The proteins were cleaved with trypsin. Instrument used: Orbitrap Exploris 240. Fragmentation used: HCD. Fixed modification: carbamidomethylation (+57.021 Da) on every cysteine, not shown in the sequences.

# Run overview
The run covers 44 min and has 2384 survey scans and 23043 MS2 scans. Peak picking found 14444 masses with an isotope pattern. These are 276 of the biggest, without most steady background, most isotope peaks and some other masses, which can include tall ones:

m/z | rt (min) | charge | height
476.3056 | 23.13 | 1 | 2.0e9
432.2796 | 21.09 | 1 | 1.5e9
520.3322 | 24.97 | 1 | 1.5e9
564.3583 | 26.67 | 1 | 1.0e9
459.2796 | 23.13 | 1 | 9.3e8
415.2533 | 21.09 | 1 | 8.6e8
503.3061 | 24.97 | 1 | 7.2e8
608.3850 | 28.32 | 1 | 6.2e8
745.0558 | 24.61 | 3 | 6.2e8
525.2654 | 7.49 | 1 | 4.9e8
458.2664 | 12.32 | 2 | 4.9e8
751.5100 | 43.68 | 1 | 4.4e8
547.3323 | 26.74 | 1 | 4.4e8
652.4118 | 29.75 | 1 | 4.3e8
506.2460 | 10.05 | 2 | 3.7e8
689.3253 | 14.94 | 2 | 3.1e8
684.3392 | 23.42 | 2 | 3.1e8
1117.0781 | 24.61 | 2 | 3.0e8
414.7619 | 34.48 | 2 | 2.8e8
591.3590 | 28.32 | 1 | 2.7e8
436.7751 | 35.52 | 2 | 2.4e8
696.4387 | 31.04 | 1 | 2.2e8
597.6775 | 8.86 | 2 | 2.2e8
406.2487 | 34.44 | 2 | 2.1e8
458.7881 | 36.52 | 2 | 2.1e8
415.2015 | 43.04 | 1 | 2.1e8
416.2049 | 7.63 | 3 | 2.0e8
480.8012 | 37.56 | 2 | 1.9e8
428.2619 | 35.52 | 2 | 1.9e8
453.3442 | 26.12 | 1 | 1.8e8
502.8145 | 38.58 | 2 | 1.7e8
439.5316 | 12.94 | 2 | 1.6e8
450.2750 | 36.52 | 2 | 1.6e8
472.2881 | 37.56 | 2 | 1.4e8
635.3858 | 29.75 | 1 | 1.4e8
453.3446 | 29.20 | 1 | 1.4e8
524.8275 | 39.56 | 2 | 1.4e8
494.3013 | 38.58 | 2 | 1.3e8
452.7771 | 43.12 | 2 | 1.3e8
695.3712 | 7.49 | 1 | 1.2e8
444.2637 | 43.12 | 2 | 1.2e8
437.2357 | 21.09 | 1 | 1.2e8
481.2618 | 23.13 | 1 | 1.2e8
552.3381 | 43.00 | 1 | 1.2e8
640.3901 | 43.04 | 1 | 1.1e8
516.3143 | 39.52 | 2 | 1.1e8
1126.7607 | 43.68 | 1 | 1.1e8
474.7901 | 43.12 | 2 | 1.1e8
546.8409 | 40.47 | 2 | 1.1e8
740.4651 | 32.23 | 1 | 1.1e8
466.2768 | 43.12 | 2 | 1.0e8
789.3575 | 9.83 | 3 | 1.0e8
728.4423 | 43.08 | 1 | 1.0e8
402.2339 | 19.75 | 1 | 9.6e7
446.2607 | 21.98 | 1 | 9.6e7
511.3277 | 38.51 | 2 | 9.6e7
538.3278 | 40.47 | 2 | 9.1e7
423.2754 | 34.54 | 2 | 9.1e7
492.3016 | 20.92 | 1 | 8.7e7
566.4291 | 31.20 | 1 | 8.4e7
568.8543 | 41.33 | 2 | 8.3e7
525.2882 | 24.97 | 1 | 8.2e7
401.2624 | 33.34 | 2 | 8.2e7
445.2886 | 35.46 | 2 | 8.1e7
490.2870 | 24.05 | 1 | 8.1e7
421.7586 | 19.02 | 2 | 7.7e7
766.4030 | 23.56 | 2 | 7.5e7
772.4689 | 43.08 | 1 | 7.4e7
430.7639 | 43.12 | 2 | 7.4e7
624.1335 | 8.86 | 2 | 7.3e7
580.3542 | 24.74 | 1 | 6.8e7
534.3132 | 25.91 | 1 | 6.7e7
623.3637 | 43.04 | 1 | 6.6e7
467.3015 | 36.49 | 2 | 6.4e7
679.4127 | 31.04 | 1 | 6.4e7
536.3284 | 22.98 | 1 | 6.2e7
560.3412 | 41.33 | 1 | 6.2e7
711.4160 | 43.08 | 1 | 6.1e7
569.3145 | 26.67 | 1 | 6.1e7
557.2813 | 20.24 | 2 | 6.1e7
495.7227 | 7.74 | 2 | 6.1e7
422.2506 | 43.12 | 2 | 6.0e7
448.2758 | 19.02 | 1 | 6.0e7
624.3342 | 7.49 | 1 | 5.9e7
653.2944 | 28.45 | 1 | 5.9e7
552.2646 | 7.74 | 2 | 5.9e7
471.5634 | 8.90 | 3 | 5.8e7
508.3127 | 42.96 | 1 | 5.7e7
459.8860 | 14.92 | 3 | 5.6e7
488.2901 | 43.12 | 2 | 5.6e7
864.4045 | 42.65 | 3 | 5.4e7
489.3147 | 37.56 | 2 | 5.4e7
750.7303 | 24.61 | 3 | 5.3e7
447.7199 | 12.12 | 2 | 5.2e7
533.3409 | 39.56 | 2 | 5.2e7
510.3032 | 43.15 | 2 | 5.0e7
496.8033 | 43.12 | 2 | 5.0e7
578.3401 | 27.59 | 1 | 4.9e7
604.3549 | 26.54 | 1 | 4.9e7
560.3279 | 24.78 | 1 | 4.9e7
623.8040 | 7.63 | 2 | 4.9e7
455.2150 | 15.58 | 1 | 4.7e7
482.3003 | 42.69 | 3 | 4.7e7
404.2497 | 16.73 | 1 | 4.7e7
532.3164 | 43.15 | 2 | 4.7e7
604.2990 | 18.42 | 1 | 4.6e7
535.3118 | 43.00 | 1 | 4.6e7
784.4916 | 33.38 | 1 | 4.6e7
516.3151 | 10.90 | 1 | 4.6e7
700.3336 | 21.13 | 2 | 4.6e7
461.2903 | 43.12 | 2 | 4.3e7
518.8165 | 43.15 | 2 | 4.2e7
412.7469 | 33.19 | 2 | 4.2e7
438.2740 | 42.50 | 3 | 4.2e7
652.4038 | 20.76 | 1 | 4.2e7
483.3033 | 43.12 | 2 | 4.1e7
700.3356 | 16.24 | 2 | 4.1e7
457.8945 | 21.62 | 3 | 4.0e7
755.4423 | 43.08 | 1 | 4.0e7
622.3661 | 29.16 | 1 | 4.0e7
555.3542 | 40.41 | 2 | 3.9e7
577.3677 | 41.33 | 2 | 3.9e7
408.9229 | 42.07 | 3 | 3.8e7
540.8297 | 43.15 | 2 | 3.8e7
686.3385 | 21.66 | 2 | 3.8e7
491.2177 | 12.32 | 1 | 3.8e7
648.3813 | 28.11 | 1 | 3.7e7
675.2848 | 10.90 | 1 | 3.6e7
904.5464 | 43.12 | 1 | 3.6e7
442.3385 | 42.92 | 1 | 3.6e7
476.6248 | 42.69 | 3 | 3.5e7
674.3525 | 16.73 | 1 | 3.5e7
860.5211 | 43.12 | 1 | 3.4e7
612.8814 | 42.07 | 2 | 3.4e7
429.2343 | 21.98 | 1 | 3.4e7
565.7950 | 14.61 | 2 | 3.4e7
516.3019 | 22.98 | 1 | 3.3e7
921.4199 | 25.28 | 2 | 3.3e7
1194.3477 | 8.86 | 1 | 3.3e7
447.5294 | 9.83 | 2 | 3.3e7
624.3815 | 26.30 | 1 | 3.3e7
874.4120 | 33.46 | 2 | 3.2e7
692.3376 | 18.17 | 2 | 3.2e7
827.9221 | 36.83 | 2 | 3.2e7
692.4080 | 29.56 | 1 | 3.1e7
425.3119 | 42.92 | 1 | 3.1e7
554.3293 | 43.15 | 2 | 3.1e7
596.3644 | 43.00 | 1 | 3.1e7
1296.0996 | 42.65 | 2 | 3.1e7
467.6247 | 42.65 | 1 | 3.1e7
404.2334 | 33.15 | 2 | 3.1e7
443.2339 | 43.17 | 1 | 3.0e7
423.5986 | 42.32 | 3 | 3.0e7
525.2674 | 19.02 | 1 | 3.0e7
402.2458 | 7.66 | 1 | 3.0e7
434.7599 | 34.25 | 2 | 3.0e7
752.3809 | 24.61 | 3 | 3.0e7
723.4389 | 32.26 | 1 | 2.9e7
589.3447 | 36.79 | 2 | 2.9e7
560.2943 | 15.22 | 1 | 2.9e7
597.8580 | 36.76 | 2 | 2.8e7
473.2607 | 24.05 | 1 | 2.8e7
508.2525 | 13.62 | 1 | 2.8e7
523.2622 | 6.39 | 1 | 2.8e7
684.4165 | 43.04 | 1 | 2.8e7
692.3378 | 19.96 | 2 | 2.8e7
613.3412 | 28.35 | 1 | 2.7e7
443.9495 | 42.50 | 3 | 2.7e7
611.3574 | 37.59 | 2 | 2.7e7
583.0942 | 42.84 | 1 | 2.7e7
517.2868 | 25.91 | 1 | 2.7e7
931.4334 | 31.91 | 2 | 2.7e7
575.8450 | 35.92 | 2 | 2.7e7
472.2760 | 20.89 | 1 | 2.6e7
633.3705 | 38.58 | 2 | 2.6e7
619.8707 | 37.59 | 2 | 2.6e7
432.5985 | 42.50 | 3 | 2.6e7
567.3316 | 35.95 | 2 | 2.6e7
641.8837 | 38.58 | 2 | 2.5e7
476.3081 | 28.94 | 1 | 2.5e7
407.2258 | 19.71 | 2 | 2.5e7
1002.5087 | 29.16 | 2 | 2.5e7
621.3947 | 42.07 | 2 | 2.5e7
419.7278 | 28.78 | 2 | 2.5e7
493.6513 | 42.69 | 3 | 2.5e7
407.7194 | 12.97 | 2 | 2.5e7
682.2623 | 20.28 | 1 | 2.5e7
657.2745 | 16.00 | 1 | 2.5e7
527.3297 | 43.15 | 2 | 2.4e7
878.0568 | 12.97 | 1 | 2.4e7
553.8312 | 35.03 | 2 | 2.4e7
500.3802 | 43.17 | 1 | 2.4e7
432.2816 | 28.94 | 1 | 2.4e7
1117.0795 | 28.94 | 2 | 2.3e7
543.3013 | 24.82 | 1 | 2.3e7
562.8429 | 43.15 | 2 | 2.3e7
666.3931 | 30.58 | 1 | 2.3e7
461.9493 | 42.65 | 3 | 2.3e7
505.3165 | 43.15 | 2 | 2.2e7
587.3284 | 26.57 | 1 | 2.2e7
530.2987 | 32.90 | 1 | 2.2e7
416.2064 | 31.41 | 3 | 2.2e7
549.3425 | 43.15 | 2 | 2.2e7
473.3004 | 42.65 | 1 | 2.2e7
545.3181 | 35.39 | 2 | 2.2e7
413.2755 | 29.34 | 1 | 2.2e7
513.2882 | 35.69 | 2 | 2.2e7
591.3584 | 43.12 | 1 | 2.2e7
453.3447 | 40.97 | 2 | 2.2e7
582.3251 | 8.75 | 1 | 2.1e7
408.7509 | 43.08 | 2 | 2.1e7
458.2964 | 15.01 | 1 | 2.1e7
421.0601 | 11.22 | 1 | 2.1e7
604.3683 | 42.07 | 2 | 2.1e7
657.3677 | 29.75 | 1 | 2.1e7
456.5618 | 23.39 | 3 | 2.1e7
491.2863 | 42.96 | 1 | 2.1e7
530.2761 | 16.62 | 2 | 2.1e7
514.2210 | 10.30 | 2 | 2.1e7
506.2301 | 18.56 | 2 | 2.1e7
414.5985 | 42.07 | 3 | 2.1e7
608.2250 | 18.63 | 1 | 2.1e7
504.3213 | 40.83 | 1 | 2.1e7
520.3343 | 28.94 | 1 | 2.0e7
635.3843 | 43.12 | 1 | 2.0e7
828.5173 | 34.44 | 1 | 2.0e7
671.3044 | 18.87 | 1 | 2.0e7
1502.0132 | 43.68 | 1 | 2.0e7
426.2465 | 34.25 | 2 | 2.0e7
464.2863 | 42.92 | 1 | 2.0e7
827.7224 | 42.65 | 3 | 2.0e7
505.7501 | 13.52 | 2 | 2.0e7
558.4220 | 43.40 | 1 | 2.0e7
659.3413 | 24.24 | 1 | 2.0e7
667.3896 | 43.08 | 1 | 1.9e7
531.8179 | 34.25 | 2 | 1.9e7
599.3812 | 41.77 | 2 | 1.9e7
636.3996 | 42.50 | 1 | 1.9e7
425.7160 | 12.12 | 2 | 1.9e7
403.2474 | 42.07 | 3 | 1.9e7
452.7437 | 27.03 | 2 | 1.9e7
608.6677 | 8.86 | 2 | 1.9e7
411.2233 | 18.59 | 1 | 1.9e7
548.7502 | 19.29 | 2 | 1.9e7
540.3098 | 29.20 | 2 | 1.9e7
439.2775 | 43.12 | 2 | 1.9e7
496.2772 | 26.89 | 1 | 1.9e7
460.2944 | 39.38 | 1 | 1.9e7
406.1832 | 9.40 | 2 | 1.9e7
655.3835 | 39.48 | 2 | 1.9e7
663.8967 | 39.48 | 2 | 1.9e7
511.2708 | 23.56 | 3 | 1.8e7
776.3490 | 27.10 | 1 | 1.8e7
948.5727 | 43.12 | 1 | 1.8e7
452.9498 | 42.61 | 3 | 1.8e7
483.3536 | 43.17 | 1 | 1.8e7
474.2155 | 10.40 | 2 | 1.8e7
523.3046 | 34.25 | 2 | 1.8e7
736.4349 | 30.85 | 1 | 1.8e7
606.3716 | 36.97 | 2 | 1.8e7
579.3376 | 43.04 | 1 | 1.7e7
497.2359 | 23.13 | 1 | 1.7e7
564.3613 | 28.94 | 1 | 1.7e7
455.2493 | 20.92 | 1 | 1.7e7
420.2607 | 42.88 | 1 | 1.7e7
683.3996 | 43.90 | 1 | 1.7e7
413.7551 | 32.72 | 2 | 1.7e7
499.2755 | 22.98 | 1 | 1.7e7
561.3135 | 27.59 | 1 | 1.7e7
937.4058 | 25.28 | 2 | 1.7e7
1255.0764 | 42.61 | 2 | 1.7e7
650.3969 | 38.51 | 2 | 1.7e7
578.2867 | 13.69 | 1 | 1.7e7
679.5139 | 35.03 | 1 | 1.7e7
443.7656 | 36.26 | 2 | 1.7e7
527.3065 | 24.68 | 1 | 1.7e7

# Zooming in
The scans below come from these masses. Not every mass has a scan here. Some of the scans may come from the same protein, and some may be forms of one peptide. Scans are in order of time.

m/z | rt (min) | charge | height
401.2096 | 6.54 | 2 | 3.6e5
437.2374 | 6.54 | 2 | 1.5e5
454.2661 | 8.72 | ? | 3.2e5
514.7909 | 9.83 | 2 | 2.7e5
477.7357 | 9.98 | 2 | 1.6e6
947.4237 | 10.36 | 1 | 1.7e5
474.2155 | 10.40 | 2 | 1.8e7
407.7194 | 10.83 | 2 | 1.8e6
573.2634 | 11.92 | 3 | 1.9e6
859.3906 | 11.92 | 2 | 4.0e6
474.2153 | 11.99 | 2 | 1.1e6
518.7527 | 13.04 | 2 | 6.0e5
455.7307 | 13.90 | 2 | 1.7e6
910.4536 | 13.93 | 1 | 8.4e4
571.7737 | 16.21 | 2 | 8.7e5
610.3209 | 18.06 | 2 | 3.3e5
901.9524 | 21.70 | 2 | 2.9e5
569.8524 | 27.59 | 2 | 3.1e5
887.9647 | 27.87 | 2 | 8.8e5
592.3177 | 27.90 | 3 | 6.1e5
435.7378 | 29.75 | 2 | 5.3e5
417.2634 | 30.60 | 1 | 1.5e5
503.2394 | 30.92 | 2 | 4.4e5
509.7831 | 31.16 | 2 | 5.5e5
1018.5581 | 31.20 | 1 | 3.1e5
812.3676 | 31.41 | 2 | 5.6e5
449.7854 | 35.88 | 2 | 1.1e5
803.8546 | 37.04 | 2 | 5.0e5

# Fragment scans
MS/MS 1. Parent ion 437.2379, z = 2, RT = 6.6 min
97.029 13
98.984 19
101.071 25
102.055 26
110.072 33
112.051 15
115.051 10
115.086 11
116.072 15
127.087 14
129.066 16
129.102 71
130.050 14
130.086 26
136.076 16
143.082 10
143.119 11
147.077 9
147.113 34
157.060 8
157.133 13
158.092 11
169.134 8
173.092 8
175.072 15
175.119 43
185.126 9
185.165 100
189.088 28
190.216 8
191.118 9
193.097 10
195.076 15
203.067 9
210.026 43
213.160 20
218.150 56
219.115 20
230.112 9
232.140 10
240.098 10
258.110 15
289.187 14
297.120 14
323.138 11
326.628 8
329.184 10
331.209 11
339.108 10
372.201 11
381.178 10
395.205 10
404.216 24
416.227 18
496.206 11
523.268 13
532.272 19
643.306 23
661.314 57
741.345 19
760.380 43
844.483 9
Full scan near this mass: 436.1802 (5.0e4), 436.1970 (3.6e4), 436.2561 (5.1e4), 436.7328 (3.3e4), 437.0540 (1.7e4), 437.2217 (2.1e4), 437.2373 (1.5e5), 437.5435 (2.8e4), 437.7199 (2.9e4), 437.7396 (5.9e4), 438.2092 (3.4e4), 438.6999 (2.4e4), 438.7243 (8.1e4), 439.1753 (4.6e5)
Suggested sequence: IVEQGEAK 0.99
Annotation: {"147.113": "y1", "218.150": "y2", "404.216": "y4", "532.272": "y5", "661.314": "y6", "760.380": "y7", "213.160": "b2", "129.102": "y1-H2O", "130.086": "y1-NH3", "329.184": "y3-H2O", "643.306": "y6-H2O", "185.165": "a2", "240.098": "GEA-H2O internal", "258.110": "GEA internal", "101.071": "Imm-Q", "102.055": "Imm-E"}

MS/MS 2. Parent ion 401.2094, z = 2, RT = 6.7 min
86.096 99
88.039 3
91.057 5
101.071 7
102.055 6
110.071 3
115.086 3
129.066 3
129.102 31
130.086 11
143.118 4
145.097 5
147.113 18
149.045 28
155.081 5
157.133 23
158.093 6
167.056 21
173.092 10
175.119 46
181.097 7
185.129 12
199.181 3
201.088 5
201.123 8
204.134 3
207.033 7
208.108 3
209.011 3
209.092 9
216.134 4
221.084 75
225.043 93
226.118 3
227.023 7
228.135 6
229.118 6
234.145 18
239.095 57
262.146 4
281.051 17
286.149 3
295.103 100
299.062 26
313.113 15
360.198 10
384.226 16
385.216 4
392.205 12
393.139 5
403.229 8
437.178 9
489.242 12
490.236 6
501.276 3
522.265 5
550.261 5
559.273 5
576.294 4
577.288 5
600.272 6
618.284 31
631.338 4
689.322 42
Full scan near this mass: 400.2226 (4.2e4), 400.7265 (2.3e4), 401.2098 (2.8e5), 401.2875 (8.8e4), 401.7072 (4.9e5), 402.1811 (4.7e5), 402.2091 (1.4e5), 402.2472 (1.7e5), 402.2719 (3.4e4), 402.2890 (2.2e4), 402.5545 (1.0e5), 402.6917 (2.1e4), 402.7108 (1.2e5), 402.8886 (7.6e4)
Suggested sequence: QPDNISK 0.95
Annotation: {"147.113": "y1", "234.145": "y2", "576.294": "y5", "226.118": "b2", "129.102": "y1-H2O", "130.086": "y1-NH3", "216.134": "y2-H2O", "559.273": "y5-NH3", "208.108": "b2-H2O", "209.092": "b2-NH3", "437.178": "b4-H2O", "550.261": "b5-H2O", "101.071": "a1", "392.205": "precursor-H2O++", "86.096": "Imm-L/I", "88.039": "Imm-D"}
Likely also present: IAEEGQR, 2+, precursor 401.71. Ions: y1 175.119, b2 185.129, y3 360.198, y4 489.242, y5 618.284, y6 689.322

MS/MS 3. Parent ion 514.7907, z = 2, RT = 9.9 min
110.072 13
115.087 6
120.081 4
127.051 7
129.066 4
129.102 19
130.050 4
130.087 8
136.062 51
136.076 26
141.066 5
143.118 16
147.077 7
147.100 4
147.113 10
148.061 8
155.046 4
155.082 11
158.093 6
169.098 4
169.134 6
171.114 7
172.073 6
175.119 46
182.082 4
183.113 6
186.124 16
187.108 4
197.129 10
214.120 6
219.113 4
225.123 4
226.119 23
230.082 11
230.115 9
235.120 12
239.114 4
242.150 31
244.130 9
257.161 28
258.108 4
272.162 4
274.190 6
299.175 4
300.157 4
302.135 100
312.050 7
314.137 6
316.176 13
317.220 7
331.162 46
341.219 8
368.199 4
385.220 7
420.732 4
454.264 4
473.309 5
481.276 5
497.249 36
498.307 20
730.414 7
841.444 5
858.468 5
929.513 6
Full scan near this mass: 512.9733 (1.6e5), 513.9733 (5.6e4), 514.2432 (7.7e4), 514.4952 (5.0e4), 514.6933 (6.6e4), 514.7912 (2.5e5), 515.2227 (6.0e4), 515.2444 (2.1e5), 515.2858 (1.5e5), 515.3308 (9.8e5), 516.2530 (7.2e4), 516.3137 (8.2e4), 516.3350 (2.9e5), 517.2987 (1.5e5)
Suggested sequence: VAQEQGVAVK 0.90
Annotation: {"147.113": "y1", "317.220": "y3", "473.309": "y5", "730.414": "y7", "858.468": "y8", "929.513": "y9", "171.114": "b2", "299.175": "b3", "129.102": "y1-H2O", "130.087": "y1-NH3", "841.444": "y8-NH3", "420.732": "y8-H2O++", "143.118": "a2"}

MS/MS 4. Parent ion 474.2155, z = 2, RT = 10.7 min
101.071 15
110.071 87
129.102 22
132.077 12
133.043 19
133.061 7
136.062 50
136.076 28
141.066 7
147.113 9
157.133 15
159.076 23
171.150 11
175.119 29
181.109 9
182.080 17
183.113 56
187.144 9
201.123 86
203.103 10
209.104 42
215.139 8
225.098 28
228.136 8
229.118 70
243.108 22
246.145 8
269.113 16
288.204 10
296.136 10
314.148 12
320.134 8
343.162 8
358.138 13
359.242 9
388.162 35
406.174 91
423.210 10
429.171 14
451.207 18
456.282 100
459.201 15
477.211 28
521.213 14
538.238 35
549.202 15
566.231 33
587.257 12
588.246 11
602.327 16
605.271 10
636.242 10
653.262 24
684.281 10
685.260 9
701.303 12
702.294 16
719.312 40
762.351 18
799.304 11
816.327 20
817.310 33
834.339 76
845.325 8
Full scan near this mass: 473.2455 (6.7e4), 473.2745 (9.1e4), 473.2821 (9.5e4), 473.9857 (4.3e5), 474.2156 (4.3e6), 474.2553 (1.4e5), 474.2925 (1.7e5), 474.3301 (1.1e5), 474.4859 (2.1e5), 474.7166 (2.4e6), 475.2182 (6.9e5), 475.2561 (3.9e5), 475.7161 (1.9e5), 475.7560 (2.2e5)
Suggested sequence: LDNQAHSY 0.99
Annotation: {"182.080": "y1", "269.113": "y2", "406.174": "y3", "477.211": "y4", "605.271": "y5", "719.312": "y6", "834.339": "y7", "229.118": "b2", "343.162": "b3", "388.162": "y3-H2O", "459.201": "y4-H2O", "587.257": "y5-H2O", "588.246": "y5-NH3", "701.303": "y6-H2O", "702.294": "y6-NH3", "816.327": "y7-H2O", "817.310": "y7-NH3", "201.123": "a2", "181.109": "AH-CO internal", "209.104": "AH internal", "225.098": "HS internal", "243.108": "NQ internal", "296.136": "AHS internal", "314.148": "NQA internal", "358.138": "DNQ internal", "429.171": "DNQA internal", "451.207": "NQAH internal", "101.071": "Imm-Q", "110.071": "Imm-H", "136.076": "Imm-Y"}

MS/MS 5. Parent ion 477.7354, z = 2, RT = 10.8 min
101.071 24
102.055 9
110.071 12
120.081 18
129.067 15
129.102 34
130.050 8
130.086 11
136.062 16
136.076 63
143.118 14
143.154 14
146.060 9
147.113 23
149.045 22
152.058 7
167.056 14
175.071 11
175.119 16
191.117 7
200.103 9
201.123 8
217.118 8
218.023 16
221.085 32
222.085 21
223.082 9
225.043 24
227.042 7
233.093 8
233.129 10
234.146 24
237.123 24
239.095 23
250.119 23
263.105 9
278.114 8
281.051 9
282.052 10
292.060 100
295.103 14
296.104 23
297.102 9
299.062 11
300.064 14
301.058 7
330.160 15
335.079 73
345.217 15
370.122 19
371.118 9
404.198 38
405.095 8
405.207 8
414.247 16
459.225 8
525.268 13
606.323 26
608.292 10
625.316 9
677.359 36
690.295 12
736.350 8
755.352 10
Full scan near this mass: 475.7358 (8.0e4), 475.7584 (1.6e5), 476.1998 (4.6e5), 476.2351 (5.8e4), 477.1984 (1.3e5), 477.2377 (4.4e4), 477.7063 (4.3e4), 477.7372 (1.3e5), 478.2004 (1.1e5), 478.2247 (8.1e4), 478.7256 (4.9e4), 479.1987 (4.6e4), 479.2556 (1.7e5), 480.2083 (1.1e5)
Suggested sequence: GAAFSTADSK 0.90
Annotation: {"147.113": "y1", "234.146": "y2", "608.292": "y6", "755.352": "y7", "129.067": "b2", "200.103": "b3", "129.102": "y1-H2O", "130.086": "y1-NH3", "217.118": "y2-NH3", "101.071": "a2", "120.081": "Imm-F"}

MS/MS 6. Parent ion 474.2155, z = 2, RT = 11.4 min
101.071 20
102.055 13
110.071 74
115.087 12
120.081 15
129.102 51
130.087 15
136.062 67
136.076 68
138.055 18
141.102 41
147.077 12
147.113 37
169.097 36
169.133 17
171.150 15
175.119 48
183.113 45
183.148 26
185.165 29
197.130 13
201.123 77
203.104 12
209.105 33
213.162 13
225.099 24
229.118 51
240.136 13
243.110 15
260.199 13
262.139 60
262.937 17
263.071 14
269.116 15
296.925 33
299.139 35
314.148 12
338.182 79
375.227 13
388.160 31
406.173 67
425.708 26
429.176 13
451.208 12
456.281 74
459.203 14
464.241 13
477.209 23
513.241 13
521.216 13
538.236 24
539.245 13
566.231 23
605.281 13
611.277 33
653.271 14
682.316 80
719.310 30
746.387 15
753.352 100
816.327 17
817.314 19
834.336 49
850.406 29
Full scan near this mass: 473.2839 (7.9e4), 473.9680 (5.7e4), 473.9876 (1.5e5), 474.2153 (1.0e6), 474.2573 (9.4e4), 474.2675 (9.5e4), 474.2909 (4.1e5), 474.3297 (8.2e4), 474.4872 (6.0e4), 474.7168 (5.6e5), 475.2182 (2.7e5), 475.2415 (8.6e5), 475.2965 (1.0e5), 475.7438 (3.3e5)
The same precursor as scan 4. Recurring here: scan 4's b2, y2, y3, y4, y6 and y7.
Suggested sequence: LDNQAHSY 0.98
Annotation: {"269.116": "y2", "406.173": "y3", "477.209": "y4", "719.310": "y6", "834.336": "y7", "229.118": "b2", "388.160": "y3-H2O", "459.203": "y4-H2O", "816.327": "y7-H2O", "817.314": "y7-NH3", "201.123": "a2", "314.148": "NQA internal", "101.071": "Imm-Q", "110.071": "Imm-H", "136.076": "Imm-Y"}

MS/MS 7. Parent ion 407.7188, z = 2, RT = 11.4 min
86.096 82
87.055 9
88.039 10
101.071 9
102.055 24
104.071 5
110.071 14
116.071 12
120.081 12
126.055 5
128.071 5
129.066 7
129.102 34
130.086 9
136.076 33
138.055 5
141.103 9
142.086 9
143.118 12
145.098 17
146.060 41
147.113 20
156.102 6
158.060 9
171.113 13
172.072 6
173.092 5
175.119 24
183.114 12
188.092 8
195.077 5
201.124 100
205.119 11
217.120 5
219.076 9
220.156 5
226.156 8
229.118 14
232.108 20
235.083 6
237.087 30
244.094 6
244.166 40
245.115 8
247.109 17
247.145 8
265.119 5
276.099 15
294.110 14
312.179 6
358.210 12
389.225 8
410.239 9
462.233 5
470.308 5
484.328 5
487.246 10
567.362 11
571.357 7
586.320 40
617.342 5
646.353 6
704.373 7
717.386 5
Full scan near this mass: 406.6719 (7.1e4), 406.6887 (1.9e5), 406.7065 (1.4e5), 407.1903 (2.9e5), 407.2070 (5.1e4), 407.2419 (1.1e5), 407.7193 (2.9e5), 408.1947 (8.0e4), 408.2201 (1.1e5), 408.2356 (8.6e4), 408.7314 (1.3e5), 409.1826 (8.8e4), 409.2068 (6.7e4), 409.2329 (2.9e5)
Suggested sequence: DIVENPK 0.99
Annotation: {"147.113": "y1", "244.166": "y2", "358.210": "y3", "487.246": "y4", "586.320": "y5", "229.118": "b2", "129.102": "y1-H2O", "130.086": "y1-NH3", "226.156": "y2-H2O", "88.039": "a1", "201.124": "a2", "86.096": "Imm-L/I", "87.055": "Imm-N", "102.055": "Imm-E"}

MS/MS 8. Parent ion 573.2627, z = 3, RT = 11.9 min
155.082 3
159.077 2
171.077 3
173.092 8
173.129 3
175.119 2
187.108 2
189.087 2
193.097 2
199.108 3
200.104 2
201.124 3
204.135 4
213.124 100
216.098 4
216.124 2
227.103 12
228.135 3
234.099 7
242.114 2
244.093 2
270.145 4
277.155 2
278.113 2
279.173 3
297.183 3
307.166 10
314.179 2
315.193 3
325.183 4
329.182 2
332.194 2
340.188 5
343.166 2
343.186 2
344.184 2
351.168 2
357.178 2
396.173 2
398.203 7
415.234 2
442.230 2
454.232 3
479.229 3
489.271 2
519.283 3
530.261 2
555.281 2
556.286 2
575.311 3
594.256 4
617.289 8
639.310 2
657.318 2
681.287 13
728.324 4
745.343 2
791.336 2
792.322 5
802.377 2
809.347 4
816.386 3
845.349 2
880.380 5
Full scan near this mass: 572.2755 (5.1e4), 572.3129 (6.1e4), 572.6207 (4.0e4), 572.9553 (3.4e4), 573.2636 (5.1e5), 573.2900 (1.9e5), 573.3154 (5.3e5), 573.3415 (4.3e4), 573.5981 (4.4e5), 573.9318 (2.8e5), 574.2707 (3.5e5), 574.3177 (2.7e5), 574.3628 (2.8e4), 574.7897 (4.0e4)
Suggested sequence: ATSTVTGGYAQSDM[+15.9949]QGK 0.99
Annotation: {"204.135": "y2", "332.194": "y3", "479.229": "y4", "594.256": "y5", "681.287": "y6", "809.347": "y7", "880.380": "y8", "173.092": "b2", "187.108": "y2-NH3", "530.261": "y5-CH4SO", "617.289": "y6-CH4SO", "745.343": "y7-CH4SO", "791.336": "y7-H2O", "792.322": "y7-NH3", "396.173": "y7-H2O++", "816.386": "y8-CH4SO", "155.082": "b2-H2O", "242.114": "b3-H2O", "343.166": "b4-H2O", "442.230": "b5-H2O", "657.318": "b8-H2O", "216.098": "TGG internal", "278.113": "GGY internal"}

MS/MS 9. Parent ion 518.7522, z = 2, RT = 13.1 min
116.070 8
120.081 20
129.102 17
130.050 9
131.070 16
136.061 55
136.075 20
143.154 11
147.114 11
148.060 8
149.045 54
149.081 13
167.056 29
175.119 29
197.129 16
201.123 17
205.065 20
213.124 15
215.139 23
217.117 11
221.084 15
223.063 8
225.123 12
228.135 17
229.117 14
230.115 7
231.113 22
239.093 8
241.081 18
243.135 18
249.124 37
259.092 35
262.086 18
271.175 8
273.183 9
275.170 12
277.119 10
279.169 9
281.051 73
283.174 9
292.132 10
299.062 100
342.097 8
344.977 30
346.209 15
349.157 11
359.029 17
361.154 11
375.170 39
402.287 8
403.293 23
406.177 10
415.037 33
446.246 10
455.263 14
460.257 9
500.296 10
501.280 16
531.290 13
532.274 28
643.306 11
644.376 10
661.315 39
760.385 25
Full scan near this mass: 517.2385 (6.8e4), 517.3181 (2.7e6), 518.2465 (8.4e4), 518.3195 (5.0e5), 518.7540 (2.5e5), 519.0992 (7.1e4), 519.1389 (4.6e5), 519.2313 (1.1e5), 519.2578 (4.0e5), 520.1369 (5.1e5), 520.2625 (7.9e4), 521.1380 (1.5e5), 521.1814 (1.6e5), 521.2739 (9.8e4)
Suggested sequence: EFVEGEAGAK 0.99
Annotation: {"147.114": "y1", "275.170": "y3", "346.209": "y4", "532.274": "y6", "661.315": "y7", "760.385": "y8", "277.119": "b2", "129.102": "y1-H2O", "201.123": "y2-NH3", "643.306": "y7-H2O", "249.124": "a2", "120.081": "Imm-F"}

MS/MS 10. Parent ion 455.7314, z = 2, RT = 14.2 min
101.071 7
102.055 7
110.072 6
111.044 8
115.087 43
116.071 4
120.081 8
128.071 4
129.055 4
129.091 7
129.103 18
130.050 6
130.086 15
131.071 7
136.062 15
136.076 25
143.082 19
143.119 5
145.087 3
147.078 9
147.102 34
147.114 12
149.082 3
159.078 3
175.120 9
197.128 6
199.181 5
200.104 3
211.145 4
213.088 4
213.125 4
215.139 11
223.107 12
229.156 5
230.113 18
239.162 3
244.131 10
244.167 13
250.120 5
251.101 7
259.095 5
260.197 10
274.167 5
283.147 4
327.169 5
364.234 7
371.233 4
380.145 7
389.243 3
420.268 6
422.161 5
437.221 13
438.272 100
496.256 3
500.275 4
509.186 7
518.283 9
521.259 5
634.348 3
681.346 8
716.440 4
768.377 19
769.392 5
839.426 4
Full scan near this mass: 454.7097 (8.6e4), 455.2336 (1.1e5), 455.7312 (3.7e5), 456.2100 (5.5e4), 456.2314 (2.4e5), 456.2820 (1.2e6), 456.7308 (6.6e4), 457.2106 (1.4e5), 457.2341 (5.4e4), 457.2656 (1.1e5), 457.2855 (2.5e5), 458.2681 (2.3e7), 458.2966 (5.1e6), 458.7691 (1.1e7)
Suggested sequence: AASYEEIK 0.99
Annotation: {"147.114": "y1", "260.197": "y2", "389.243": "y3", "518.283": "y4", "681.346": "y5", "768.377": "y6", "143.082": "b2", "230.113": "b3", "129.103": "y1-H2O", "130.086": "y1-NH3", "371.233": "y3-H2O", "500.275": "y4-H2O", "115.087": "a2", "380.145": "SYE internal", "509.186": "SYEE internal", "102.055": "Imm-E", "136.076": "Imm-Y"}

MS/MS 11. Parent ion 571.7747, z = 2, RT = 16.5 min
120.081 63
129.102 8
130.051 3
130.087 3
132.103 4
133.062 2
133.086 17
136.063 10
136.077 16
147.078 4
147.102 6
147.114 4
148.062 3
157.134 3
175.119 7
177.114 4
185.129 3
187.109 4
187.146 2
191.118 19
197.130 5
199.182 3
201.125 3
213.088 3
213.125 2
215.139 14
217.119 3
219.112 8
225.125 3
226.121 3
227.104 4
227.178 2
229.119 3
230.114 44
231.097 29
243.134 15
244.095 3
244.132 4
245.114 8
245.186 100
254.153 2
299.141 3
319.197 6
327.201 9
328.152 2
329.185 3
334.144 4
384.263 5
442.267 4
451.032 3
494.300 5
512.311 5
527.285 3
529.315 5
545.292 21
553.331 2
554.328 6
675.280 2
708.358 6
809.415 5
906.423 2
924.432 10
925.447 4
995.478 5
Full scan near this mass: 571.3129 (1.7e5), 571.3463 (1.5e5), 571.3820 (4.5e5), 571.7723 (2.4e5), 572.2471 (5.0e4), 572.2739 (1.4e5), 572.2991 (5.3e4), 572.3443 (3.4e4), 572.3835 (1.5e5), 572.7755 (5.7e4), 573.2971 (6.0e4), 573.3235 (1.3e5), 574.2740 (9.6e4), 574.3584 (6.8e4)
Suggested sequence: FADTYPETAK 0.99
Annotation: {"147.114": "y1", "319.197": "y3", "545.292": "y5", "708.358": "y6", "809.415": "y7", "924.432": "y8", "995.478": "y9", "219.112": "b2", "334.144": "b3", "129.102": "y1-H2O", "130.087": "y1-NH3", "201.125": "y2-NH3", "527.285": "y5-H2O", "906.423": "y8-H2O", "191.118": "a2", "328.152": "PET internal", "120.081": "Imm-F", "136.077": "Imm-Y"}

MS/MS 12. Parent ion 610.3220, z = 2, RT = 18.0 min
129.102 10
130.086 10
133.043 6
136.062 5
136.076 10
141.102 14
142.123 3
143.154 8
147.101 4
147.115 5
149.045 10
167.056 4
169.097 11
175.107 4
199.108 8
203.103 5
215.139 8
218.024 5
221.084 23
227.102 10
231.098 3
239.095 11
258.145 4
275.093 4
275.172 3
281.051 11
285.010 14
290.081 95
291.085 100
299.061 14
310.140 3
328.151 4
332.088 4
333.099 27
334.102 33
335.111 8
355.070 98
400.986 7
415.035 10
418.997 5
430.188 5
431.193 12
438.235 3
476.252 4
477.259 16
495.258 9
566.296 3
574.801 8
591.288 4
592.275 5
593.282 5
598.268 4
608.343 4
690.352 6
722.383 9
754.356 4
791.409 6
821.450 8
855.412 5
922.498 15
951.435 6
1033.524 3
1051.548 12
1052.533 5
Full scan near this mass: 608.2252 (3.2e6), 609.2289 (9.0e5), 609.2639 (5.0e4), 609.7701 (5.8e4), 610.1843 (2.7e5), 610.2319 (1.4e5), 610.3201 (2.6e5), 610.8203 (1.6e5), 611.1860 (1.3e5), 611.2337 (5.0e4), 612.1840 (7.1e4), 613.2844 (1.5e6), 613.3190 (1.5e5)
Suggested sequence: APETVNIGYQK 0.99
Annotation: {"147.115": "y1", "275.172": "y2", "438.235": "y3", "495.258": "y4", "608.343": "y5", "722.383": "y6", "821.450": "y7", "922.498": "y8", "1051.548": "y9", "574.801": "y10++", "169.097": "b2", "129.102": "y1-H2O", "130.086": "y1-NH3", "258.145": "y2-NH3", "1033.524": "y9-H2O", "566.296": "y10-NH3++", "141.102": "a2", "136.076": "Imm-Y"}

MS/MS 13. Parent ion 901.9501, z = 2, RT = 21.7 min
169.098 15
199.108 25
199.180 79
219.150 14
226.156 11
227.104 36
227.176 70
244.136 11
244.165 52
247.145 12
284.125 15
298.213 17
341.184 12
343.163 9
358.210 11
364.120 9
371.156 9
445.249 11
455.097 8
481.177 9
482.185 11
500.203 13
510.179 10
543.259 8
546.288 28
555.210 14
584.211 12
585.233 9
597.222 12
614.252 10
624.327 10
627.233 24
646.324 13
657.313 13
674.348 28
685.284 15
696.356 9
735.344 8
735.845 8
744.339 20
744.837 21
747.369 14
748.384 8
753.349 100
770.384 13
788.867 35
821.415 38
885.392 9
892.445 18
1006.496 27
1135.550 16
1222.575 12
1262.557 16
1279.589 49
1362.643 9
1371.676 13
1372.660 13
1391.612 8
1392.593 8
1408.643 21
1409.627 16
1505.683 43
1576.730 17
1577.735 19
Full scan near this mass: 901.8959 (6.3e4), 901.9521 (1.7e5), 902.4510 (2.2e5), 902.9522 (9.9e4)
Suggested sequence: IIAPEGSENAFQTSNPK 0.99
Annotation: {"244.165": "y2", "358.210": "y3", "445.249": "y4", "546.288": "y5", "674.348": "y6", "821.415": "y7", "892.445": "y8", "1006.496": "y9", "1135.550": "y10", "1222.575": "y11", "1279.589": "y12", "1408.643": "y13", "1505.683": "y14", "753.349": "y14++", "1576.730": "y15", "788.867": "y15++", "227.176": "b2", "298.213": "b3", "226.156": "y2-H2O", "341.184": "y3-NH3", "657.313": "y6-NH3", "1262.557": "y12-NH3", "1391.612": "y13-NH3", "744.339": "y14-H2O++", "744.837": "y14-NH3++", "199.180": "a2", "169.098": "AP internal", "199.108": "PE-CO internal", "227.104": "PE internal", "284.125": "PEG internal", "371.156": "PEGS internal", "500.203": "PEGSE internal", "1577.735": "y15 iso1"}

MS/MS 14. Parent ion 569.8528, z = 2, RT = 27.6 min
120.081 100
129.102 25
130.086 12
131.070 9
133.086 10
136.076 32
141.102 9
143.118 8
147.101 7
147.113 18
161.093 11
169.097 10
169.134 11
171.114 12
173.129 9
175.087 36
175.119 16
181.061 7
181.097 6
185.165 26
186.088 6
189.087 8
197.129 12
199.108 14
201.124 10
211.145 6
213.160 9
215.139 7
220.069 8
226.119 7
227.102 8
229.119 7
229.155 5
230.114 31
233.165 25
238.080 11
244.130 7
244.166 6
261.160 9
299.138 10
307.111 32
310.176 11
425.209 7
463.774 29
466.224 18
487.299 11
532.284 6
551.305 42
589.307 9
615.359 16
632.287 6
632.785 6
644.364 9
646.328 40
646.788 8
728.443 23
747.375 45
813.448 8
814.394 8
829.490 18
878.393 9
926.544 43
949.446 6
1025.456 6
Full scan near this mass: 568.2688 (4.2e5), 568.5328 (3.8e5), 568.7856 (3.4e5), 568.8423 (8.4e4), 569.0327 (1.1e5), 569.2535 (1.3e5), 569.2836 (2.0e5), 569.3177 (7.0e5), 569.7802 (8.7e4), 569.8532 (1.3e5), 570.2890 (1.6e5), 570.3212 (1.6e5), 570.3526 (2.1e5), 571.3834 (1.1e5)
Suggested sequence: VLPTLQAIQR 0.99
Annotation: {"175.119": "y1", "487.299": "y4", "615.359": "y5", "728.443": "y6", "829.490": "y7", "926.544": "y8", "463.774": "y8++", "213.160": "b2", "185.165": "a2"}

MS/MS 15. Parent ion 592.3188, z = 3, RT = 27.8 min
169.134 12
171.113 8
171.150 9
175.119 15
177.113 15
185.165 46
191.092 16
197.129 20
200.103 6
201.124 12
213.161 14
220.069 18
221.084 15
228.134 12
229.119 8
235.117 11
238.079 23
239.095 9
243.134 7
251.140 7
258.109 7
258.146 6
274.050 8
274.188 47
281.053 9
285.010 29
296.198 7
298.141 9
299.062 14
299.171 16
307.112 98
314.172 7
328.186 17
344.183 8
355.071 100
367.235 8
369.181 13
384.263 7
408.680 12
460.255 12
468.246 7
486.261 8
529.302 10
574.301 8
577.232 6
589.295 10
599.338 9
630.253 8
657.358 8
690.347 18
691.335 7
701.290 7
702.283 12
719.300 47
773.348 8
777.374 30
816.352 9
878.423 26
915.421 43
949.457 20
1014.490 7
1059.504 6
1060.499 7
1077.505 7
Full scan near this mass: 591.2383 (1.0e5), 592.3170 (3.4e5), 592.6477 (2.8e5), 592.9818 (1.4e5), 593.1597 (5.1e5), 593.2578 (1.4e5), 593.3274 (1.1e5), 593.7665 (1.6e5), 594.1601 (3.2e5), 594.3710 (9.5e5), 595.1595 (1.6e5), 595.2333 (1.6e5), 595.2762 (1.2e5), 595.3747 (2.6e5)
Suggested sequence: LVDLSAVQATSTEADVR 0.90
Annotation: {"175.119": "y1", "274.188": "y2", "460.255": "y4", "589.295": "y5", "690.347": "y6", "777.374": "y7", "878.423": "y8", "949.457": "y9", "1077.505": "y10", "213.161": "b2", "328.186": "b3", "599.338": "b6", "1059.504": "y10-H2O", "1060.499": "y10-NH3", "185.165": "a2", "258.146": "SAV internal", "299.171": "AVQ internal"}

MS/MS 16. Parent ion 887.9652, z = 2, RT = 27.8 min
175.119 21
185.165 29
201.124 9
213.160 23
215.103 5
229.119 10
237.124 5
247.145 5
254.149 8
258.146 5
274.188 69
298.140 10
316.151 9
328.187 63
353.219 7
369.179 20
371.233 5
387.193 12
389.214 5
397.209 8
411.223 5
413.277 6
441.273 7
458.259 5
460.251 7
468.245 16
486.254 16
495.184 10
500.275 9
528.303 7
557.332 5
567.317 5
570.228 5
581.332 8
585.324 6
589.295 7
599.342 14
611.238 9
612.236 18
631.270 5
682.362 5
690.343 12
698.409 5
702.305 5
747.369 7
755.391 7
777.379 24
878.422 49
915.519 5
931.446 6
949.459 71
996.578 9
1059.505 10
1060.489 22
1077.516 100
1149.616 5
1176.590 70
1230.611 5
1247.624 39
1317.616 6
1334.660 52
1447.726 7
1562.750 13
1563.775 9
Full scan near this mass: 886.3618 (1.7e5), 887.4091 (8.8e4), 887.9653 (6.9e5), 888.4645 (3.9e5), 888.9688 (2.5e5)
The same neutral mass as scan 15, in a different charge state and at about the same time. Recurring here: scan 15's y2, y4, y5, y6, y7, y8, y9 and y10.
Suggested sequence: LVDLSAVQATSTEADVR 0.99
Annotation: {"175.119": "y1", "274.188": "y2", "389.214": "y3", "460.251": "y4", "589.295": "y5", "690.343": "y6", "777.379": "y7", "878.422": "y8", "949.459": "y9", "1077.516": "y10", "1176.590": "y11", "1247.624": "y12", "1334.660": "y13", "213.160": "b2", "328.187": "b3", "441.273": "b4", "528.303": "b5", "599.342": "b6", "698.409": "b7", "931.446": "y9-H2O", "1059.505": "y10-H2O", "1060.489": "y10-NH3", "581.332": "b6-H2O", "185.165": "a2", "413.277": "a4", "201.124": "LS internal", "215.103": "VD internal", "229.119": "DL internal", "258.146": "SAV internal", "298.140": "DLS-H2O internal", "316.151": "DLS internal"}

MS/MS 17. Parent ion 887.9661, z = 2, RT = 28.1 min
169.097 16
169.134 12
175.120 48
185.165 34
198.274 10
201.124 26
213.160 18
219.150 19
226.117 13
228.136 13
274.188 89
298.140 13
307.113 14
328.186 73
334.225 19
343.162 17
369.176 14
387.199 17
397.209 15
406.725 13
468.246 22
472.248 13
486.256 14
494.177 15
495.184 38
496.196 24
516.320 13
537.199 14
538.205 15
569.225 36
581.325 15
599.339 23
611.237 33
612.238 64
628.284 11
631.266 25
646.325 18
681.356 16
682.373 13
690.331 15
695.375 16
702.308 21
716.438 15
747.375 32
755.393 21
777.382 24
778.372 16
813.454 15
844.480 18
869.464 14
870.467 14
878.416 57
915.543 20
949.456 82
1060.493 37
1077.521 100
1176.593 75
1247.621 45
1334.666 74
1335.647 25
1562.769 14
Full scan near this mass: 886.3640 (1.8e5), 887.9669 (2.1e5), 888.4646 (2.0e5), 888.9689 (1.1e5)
Same precursor as scan 16 and at about the same time. The peaks in common include that scan's y6, y7, y8, y9, y10, y11, y12 and y13.
Suggested sequence: LVDLSAVQATSTEADVR 0.99
Annotation: {"175.120": "y1", "274.188": "y2", "690.331": "y6", "777.382": "y7", "878.416": "y8", "949.456": "y9", "1077.521": "y10", "1176.593": "y11", "1247.621": "y12", "1334.666": "y13", "1562.769": "y15", "213.160": "b2", "328.186": "b3", "599.339": "b6", "1060.493": "y10-NH3", "581.325": "b6-H2O", "185.165": "a2", "201.124": "LS internal", "228.136": "VQ internal"}

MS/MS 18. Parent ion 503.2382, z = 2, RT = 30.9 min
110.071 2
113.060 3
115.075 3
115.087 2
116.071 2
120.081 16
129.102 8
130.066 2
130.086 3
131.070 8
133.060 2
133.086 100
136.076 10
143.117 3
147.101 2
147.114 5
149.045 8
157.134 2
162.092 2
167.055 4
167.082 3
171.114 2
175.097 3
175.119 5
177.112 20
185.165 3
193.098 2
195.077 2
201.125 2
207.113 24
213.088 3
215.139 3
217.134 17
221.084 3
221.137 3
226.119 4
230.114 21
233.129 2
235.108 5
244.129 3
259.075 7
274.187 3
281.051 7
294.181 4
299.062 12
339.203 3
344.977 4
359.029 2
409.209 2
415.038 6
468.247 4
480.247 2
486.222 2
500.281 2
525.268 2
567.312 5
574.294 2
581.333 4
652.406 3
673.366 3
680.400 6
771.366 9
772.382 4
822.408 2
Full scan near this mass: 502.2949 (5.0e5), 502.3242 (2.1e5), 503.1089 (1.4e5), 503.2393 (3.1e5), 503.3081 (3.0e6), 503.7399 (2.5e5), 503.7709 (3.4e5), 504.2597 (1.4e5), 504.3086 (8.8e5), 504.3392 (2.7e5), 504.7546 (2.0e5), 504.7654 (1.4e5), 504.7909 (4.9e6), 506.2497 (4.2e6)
Suggested sequence: SFGSFADFK 0.99
Annotation: {"147.114": "y1", "294.181": "y2", "409.209": "y3", "480.247": "y4", "771.366": "y7", "235.108": "b2", "129.102": "y1-H2O", "130.086": "y1-NH3", "207.113": "a2", "120.081": "Imm-F"}

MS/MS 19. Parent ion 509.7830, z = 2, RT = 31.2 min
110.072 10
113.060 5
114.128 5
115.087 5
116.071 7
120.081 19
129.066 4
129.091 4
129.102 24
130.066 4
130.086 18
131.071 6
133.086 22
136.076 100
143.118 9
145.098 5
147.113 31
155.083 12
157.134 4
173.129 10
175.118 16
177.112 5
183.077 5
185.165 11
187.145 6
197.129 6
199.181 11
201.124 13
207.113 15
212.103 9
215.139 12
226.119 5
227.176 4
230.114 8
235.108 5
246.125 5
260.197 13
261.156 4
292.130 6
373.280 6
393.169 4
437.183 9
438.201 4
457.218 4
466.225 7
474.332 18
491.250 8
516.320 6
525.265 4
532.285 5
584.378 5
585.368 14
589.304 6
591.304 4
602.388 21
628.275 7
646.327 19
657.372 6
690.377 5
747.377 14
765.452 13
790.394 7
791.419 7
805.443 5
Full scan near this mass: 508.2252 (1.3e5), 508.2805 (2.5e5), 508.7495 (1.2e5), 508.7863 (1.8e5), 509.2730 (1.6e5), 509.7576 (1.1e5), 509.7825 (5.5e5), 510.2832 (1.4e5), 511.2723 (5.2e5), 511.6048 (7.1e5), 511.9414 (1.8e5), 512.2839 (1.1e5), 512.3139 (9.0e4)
Suggested sequence: [-17.0265]-QAAYQTLLK 0.99
Annotation: {"147.113": "y1", "260.197": "y2", "373.280": "y3", "474.332": "y4", "602.388": "y5", "765.452": "y6", "183.077": "b2", "129.102": "y1-H2O", "130.086": "y1-NH3", "584.378": "y5-H2O", "585.368": "y5-NH3", "628.275": "b6-H2O", "155.083": "a2", "226.119": "a3", "187.145": "TL-CO internal", "197.129": "TL-H2O internal", "199.181": "LL-CO internal", "207.113": "AY-CO internal", "212.103": "QT-H2O internal", "215.139": "TL internal", "227.176": "LL internal", "230.114": "QT internal", "235.108": "AY internal", "292.130": "YQ internal", "136.076": "Imm-Y"}

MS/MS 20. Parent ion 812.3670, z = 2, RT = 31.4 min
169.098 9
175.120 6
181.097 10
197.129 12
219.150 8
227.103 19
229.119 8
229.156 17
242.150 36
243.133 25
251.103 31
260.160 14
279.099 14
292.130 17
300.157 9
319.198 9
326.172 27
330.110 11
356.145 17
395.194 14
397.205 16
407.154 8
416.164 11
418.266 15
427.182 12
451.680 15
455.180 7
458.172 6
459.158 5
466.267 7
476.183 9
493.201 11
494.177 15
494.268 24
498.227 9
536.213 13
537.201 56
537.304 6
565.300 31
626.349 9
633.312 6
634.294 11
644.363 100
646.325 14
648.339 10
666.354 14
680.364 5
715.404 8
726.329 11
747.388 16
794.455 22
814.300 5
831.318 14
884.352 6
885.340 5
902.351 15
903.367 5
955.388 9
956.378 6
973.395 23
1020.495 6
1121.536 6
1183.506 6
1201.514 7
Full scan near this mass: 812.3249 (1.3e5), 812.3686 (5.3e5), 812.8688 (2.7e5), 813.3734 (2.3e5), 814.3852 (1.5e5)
Suggested sequence: QAM[+15.9949]EPEEAAIDYQI 0.90
Annotation: {"260.160": "y2", "476.183": "b4", "831.318": "b7", "902.351": "b8", "973.395": "b9", "1201.514": "b11", "242.150": "y2-H2O", "243.133": "y2-NH3", "633.312": "y5-H2O", "330.110": "b3-NH3", "458.172": "b4-H2O", "459.158": "b4-NH3", "814.300": "b7-NH3", "884.352": "b8-H2O", "885.340": "b8-NH3", "955.388": "b9-H2O", "956.378": "b9-NH3", "1183.506": "b11-H2O"}

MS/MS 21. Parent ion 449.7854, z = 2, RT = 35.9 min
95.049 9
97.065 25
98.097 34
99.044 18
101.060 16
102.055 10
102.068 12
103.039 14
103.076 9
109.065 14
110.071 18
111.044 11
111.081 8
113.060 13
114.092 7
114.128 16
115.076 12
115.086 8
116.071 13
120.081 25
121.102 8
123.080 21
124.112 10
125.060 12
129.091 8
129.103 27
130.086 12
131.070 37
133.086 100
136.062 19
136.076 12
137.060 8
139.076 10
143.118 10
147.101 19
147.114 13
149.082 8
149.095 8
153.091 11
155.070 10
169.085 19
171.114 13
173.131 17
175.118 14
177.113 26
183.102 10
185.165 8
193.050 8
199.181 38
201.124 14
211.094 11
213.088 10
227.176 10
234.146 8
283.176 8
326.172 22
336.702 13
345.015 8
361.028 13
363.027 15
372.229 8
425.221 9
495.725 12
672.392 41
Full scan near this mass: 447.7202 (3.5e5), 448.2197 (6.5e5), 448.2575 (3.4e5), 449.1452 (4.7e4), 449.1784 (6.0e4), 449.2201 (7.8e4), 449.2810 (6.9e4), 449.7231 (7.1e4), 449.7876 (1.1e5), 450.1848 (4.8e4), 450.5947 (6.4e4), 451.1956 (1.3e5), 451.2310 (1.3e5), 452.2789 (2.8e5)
Suggested sequence: ILPDLLSK 0.90
Annotation: {"147.114": "y1", "234.146": "y2", "672.392": "y6", "336.702": "y6++", "227.176": "b2", "129.103": "y1-H2O", "130.086": "y1-NH3", "199.181": "a2"}

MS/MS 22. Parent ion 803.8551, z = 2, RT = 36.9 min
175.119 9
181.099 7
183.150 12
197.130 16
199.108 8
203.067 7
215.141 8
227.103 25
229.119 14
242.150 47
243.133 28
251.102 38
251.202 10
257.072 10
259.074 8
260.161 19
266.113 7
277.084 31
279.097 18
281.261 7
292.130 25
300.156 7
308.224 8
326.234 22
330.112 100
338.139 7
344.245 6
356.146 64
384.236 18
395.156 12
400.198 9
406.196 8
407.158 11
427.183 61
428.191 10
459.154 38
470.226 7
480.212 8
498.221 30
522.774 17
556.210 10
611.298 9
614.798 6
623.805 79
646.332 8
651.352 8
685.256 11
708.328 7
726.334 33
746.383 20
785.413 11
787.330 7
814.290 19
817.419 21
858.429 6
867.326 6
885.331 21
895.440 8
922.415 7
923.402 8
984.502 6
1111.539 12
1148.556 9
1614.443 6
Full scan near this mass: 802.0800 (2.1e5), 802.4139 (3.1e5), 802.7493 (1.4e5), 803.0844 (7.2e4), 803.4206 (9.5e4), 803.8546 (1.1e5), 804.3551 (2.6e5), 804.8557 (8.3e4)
Compared with scan 20, the neutral mass is about 17.02 Da lighter. Recurring here: scan 20's y2. Shifted by that mass: scan 20's b4 to 459.154, b7 to 814.290, b8 to 885.331.
Suggested sequence: [-17.0265]-QAM[+15.9949]EPEEAAIDYQI 0.99
Annotation: {"260.161": "y2", "1148.556": "y10", "330.112": "b3", "459.154": "b4", "556.210": "b5", "685.256": "b6", "814.290": "b7", "885.331": "b8", "242.150": "y2-H2O", "243.133": "y2-NH3", "406.196": "y3-NH3", "266.113": "b3-CH4SO", "395.156": "b4-CH4SO", "867.326": "b8-H2O", "300.156": "AID internal", "356.146": "EPE internal", "407.158": "DYQ internal", "427.183": "PEEA internal", "498.221": "PEEAA internal"}

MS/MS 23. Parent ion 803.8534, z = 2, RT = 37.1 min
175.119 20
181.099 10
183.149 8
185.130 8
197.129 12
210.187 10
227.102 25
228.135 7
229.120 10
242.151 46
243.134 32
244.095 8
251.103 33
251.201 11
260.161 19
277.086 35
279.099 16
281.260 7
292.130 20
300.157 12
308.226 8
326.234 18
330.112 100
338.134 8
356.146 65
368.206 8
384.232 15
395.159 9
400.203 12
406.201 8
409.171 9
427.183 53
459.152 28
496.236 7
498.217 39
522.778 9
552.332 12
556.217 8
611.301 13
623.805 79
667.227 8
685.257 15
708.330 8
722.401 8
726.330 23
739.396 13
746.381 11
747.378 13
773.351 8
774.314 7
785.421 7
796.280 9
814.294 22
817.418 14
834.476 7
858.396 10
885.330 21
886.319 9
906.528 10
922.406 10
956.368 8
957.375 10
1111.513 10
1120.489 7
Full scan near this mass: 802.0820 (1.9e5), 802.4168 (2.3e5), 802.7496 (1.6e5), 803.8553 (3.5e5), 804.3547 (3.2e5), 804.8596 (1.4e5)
The same precursor as scan 22 and at about the same time. Recurring here: scan 22's b3, b4, b6, b7, b8 and y2.
Suggested sequence: [-17.0265]-QAM[+15.9949]EPEEAAIDYQI 0.99
Annotation: {"260.161": "y2", "330.112": "b3", "459.152": "b4", "685.257": "b6", "814.294": "b7", "885.330": "b8", "956.368": "b9", "242.151": "y2-H2O", "243.134": "y2-NH3", "406.201": "y3-NH3", "395.159": "b4-CH4SO", "796.280": "b7-H2O", "300.157": "AID internal", "338.134": "EPE-H2O internal", "356.146": "EPE internal", "427.183": "PEEA internal", "498.217": "PEEAA internal", "611.301": "PEEAAI internal"}

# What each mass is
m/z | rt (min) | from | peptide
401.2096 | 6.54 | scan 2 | QPDNISK
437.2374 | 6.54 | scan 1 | IVEQGEAK
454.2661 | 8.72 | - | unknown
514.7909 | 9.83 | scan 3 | VAQEQGVAVK
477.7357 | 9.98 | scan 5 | GAAFSTADSK
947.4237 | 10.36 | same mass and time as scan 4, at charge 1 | LDNQAHSY
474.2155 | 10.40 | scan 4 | LDNQAHSY
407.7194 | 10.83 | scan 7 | DIVENPK
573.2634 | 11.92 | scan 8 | ATSTVTGGYAQSDM[+15.9949]QGK
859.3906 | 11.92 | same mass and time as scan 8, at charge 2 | ATSTVTGGYAQSDM[+15.9949]QGK
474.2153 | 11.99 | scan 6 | LDNQAHSY
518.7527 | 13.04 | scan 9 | EFVEGEAGAK
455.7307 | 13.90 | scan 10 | AASYEEIK
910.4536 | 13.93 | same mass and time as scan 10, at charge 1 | AASYEEIK
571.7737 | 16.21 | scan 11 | FADTYPETAK
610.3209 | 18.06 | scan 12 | APETVNIGYQK
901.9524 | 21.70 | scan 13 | IIAPEGSENAFQTSNPK
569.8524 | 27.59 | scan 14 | VLPTLQAIQR
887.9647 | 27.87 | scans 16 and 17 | LVDLSAVQATSTEADVR
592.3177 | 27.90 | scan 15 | LVDLSAVQATSTEADVR
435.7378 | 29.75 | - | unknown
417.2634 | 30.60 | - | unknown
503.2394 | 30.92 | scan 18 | SFGSFADFK
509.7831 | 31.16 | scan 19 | [-17.0265]-QAAYQTLLK
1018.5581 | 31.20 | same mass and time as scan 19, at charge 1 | [-17.0265]-QAAYQTLLK
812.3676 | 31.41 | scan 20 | QAM[+15.9949]EPEEAAIDYQI
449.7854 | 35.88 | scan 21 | ILPDLLSK
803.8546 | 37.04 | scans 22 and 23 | [-17.0265]-QAM[+15.9949]EPEEAAIDYQI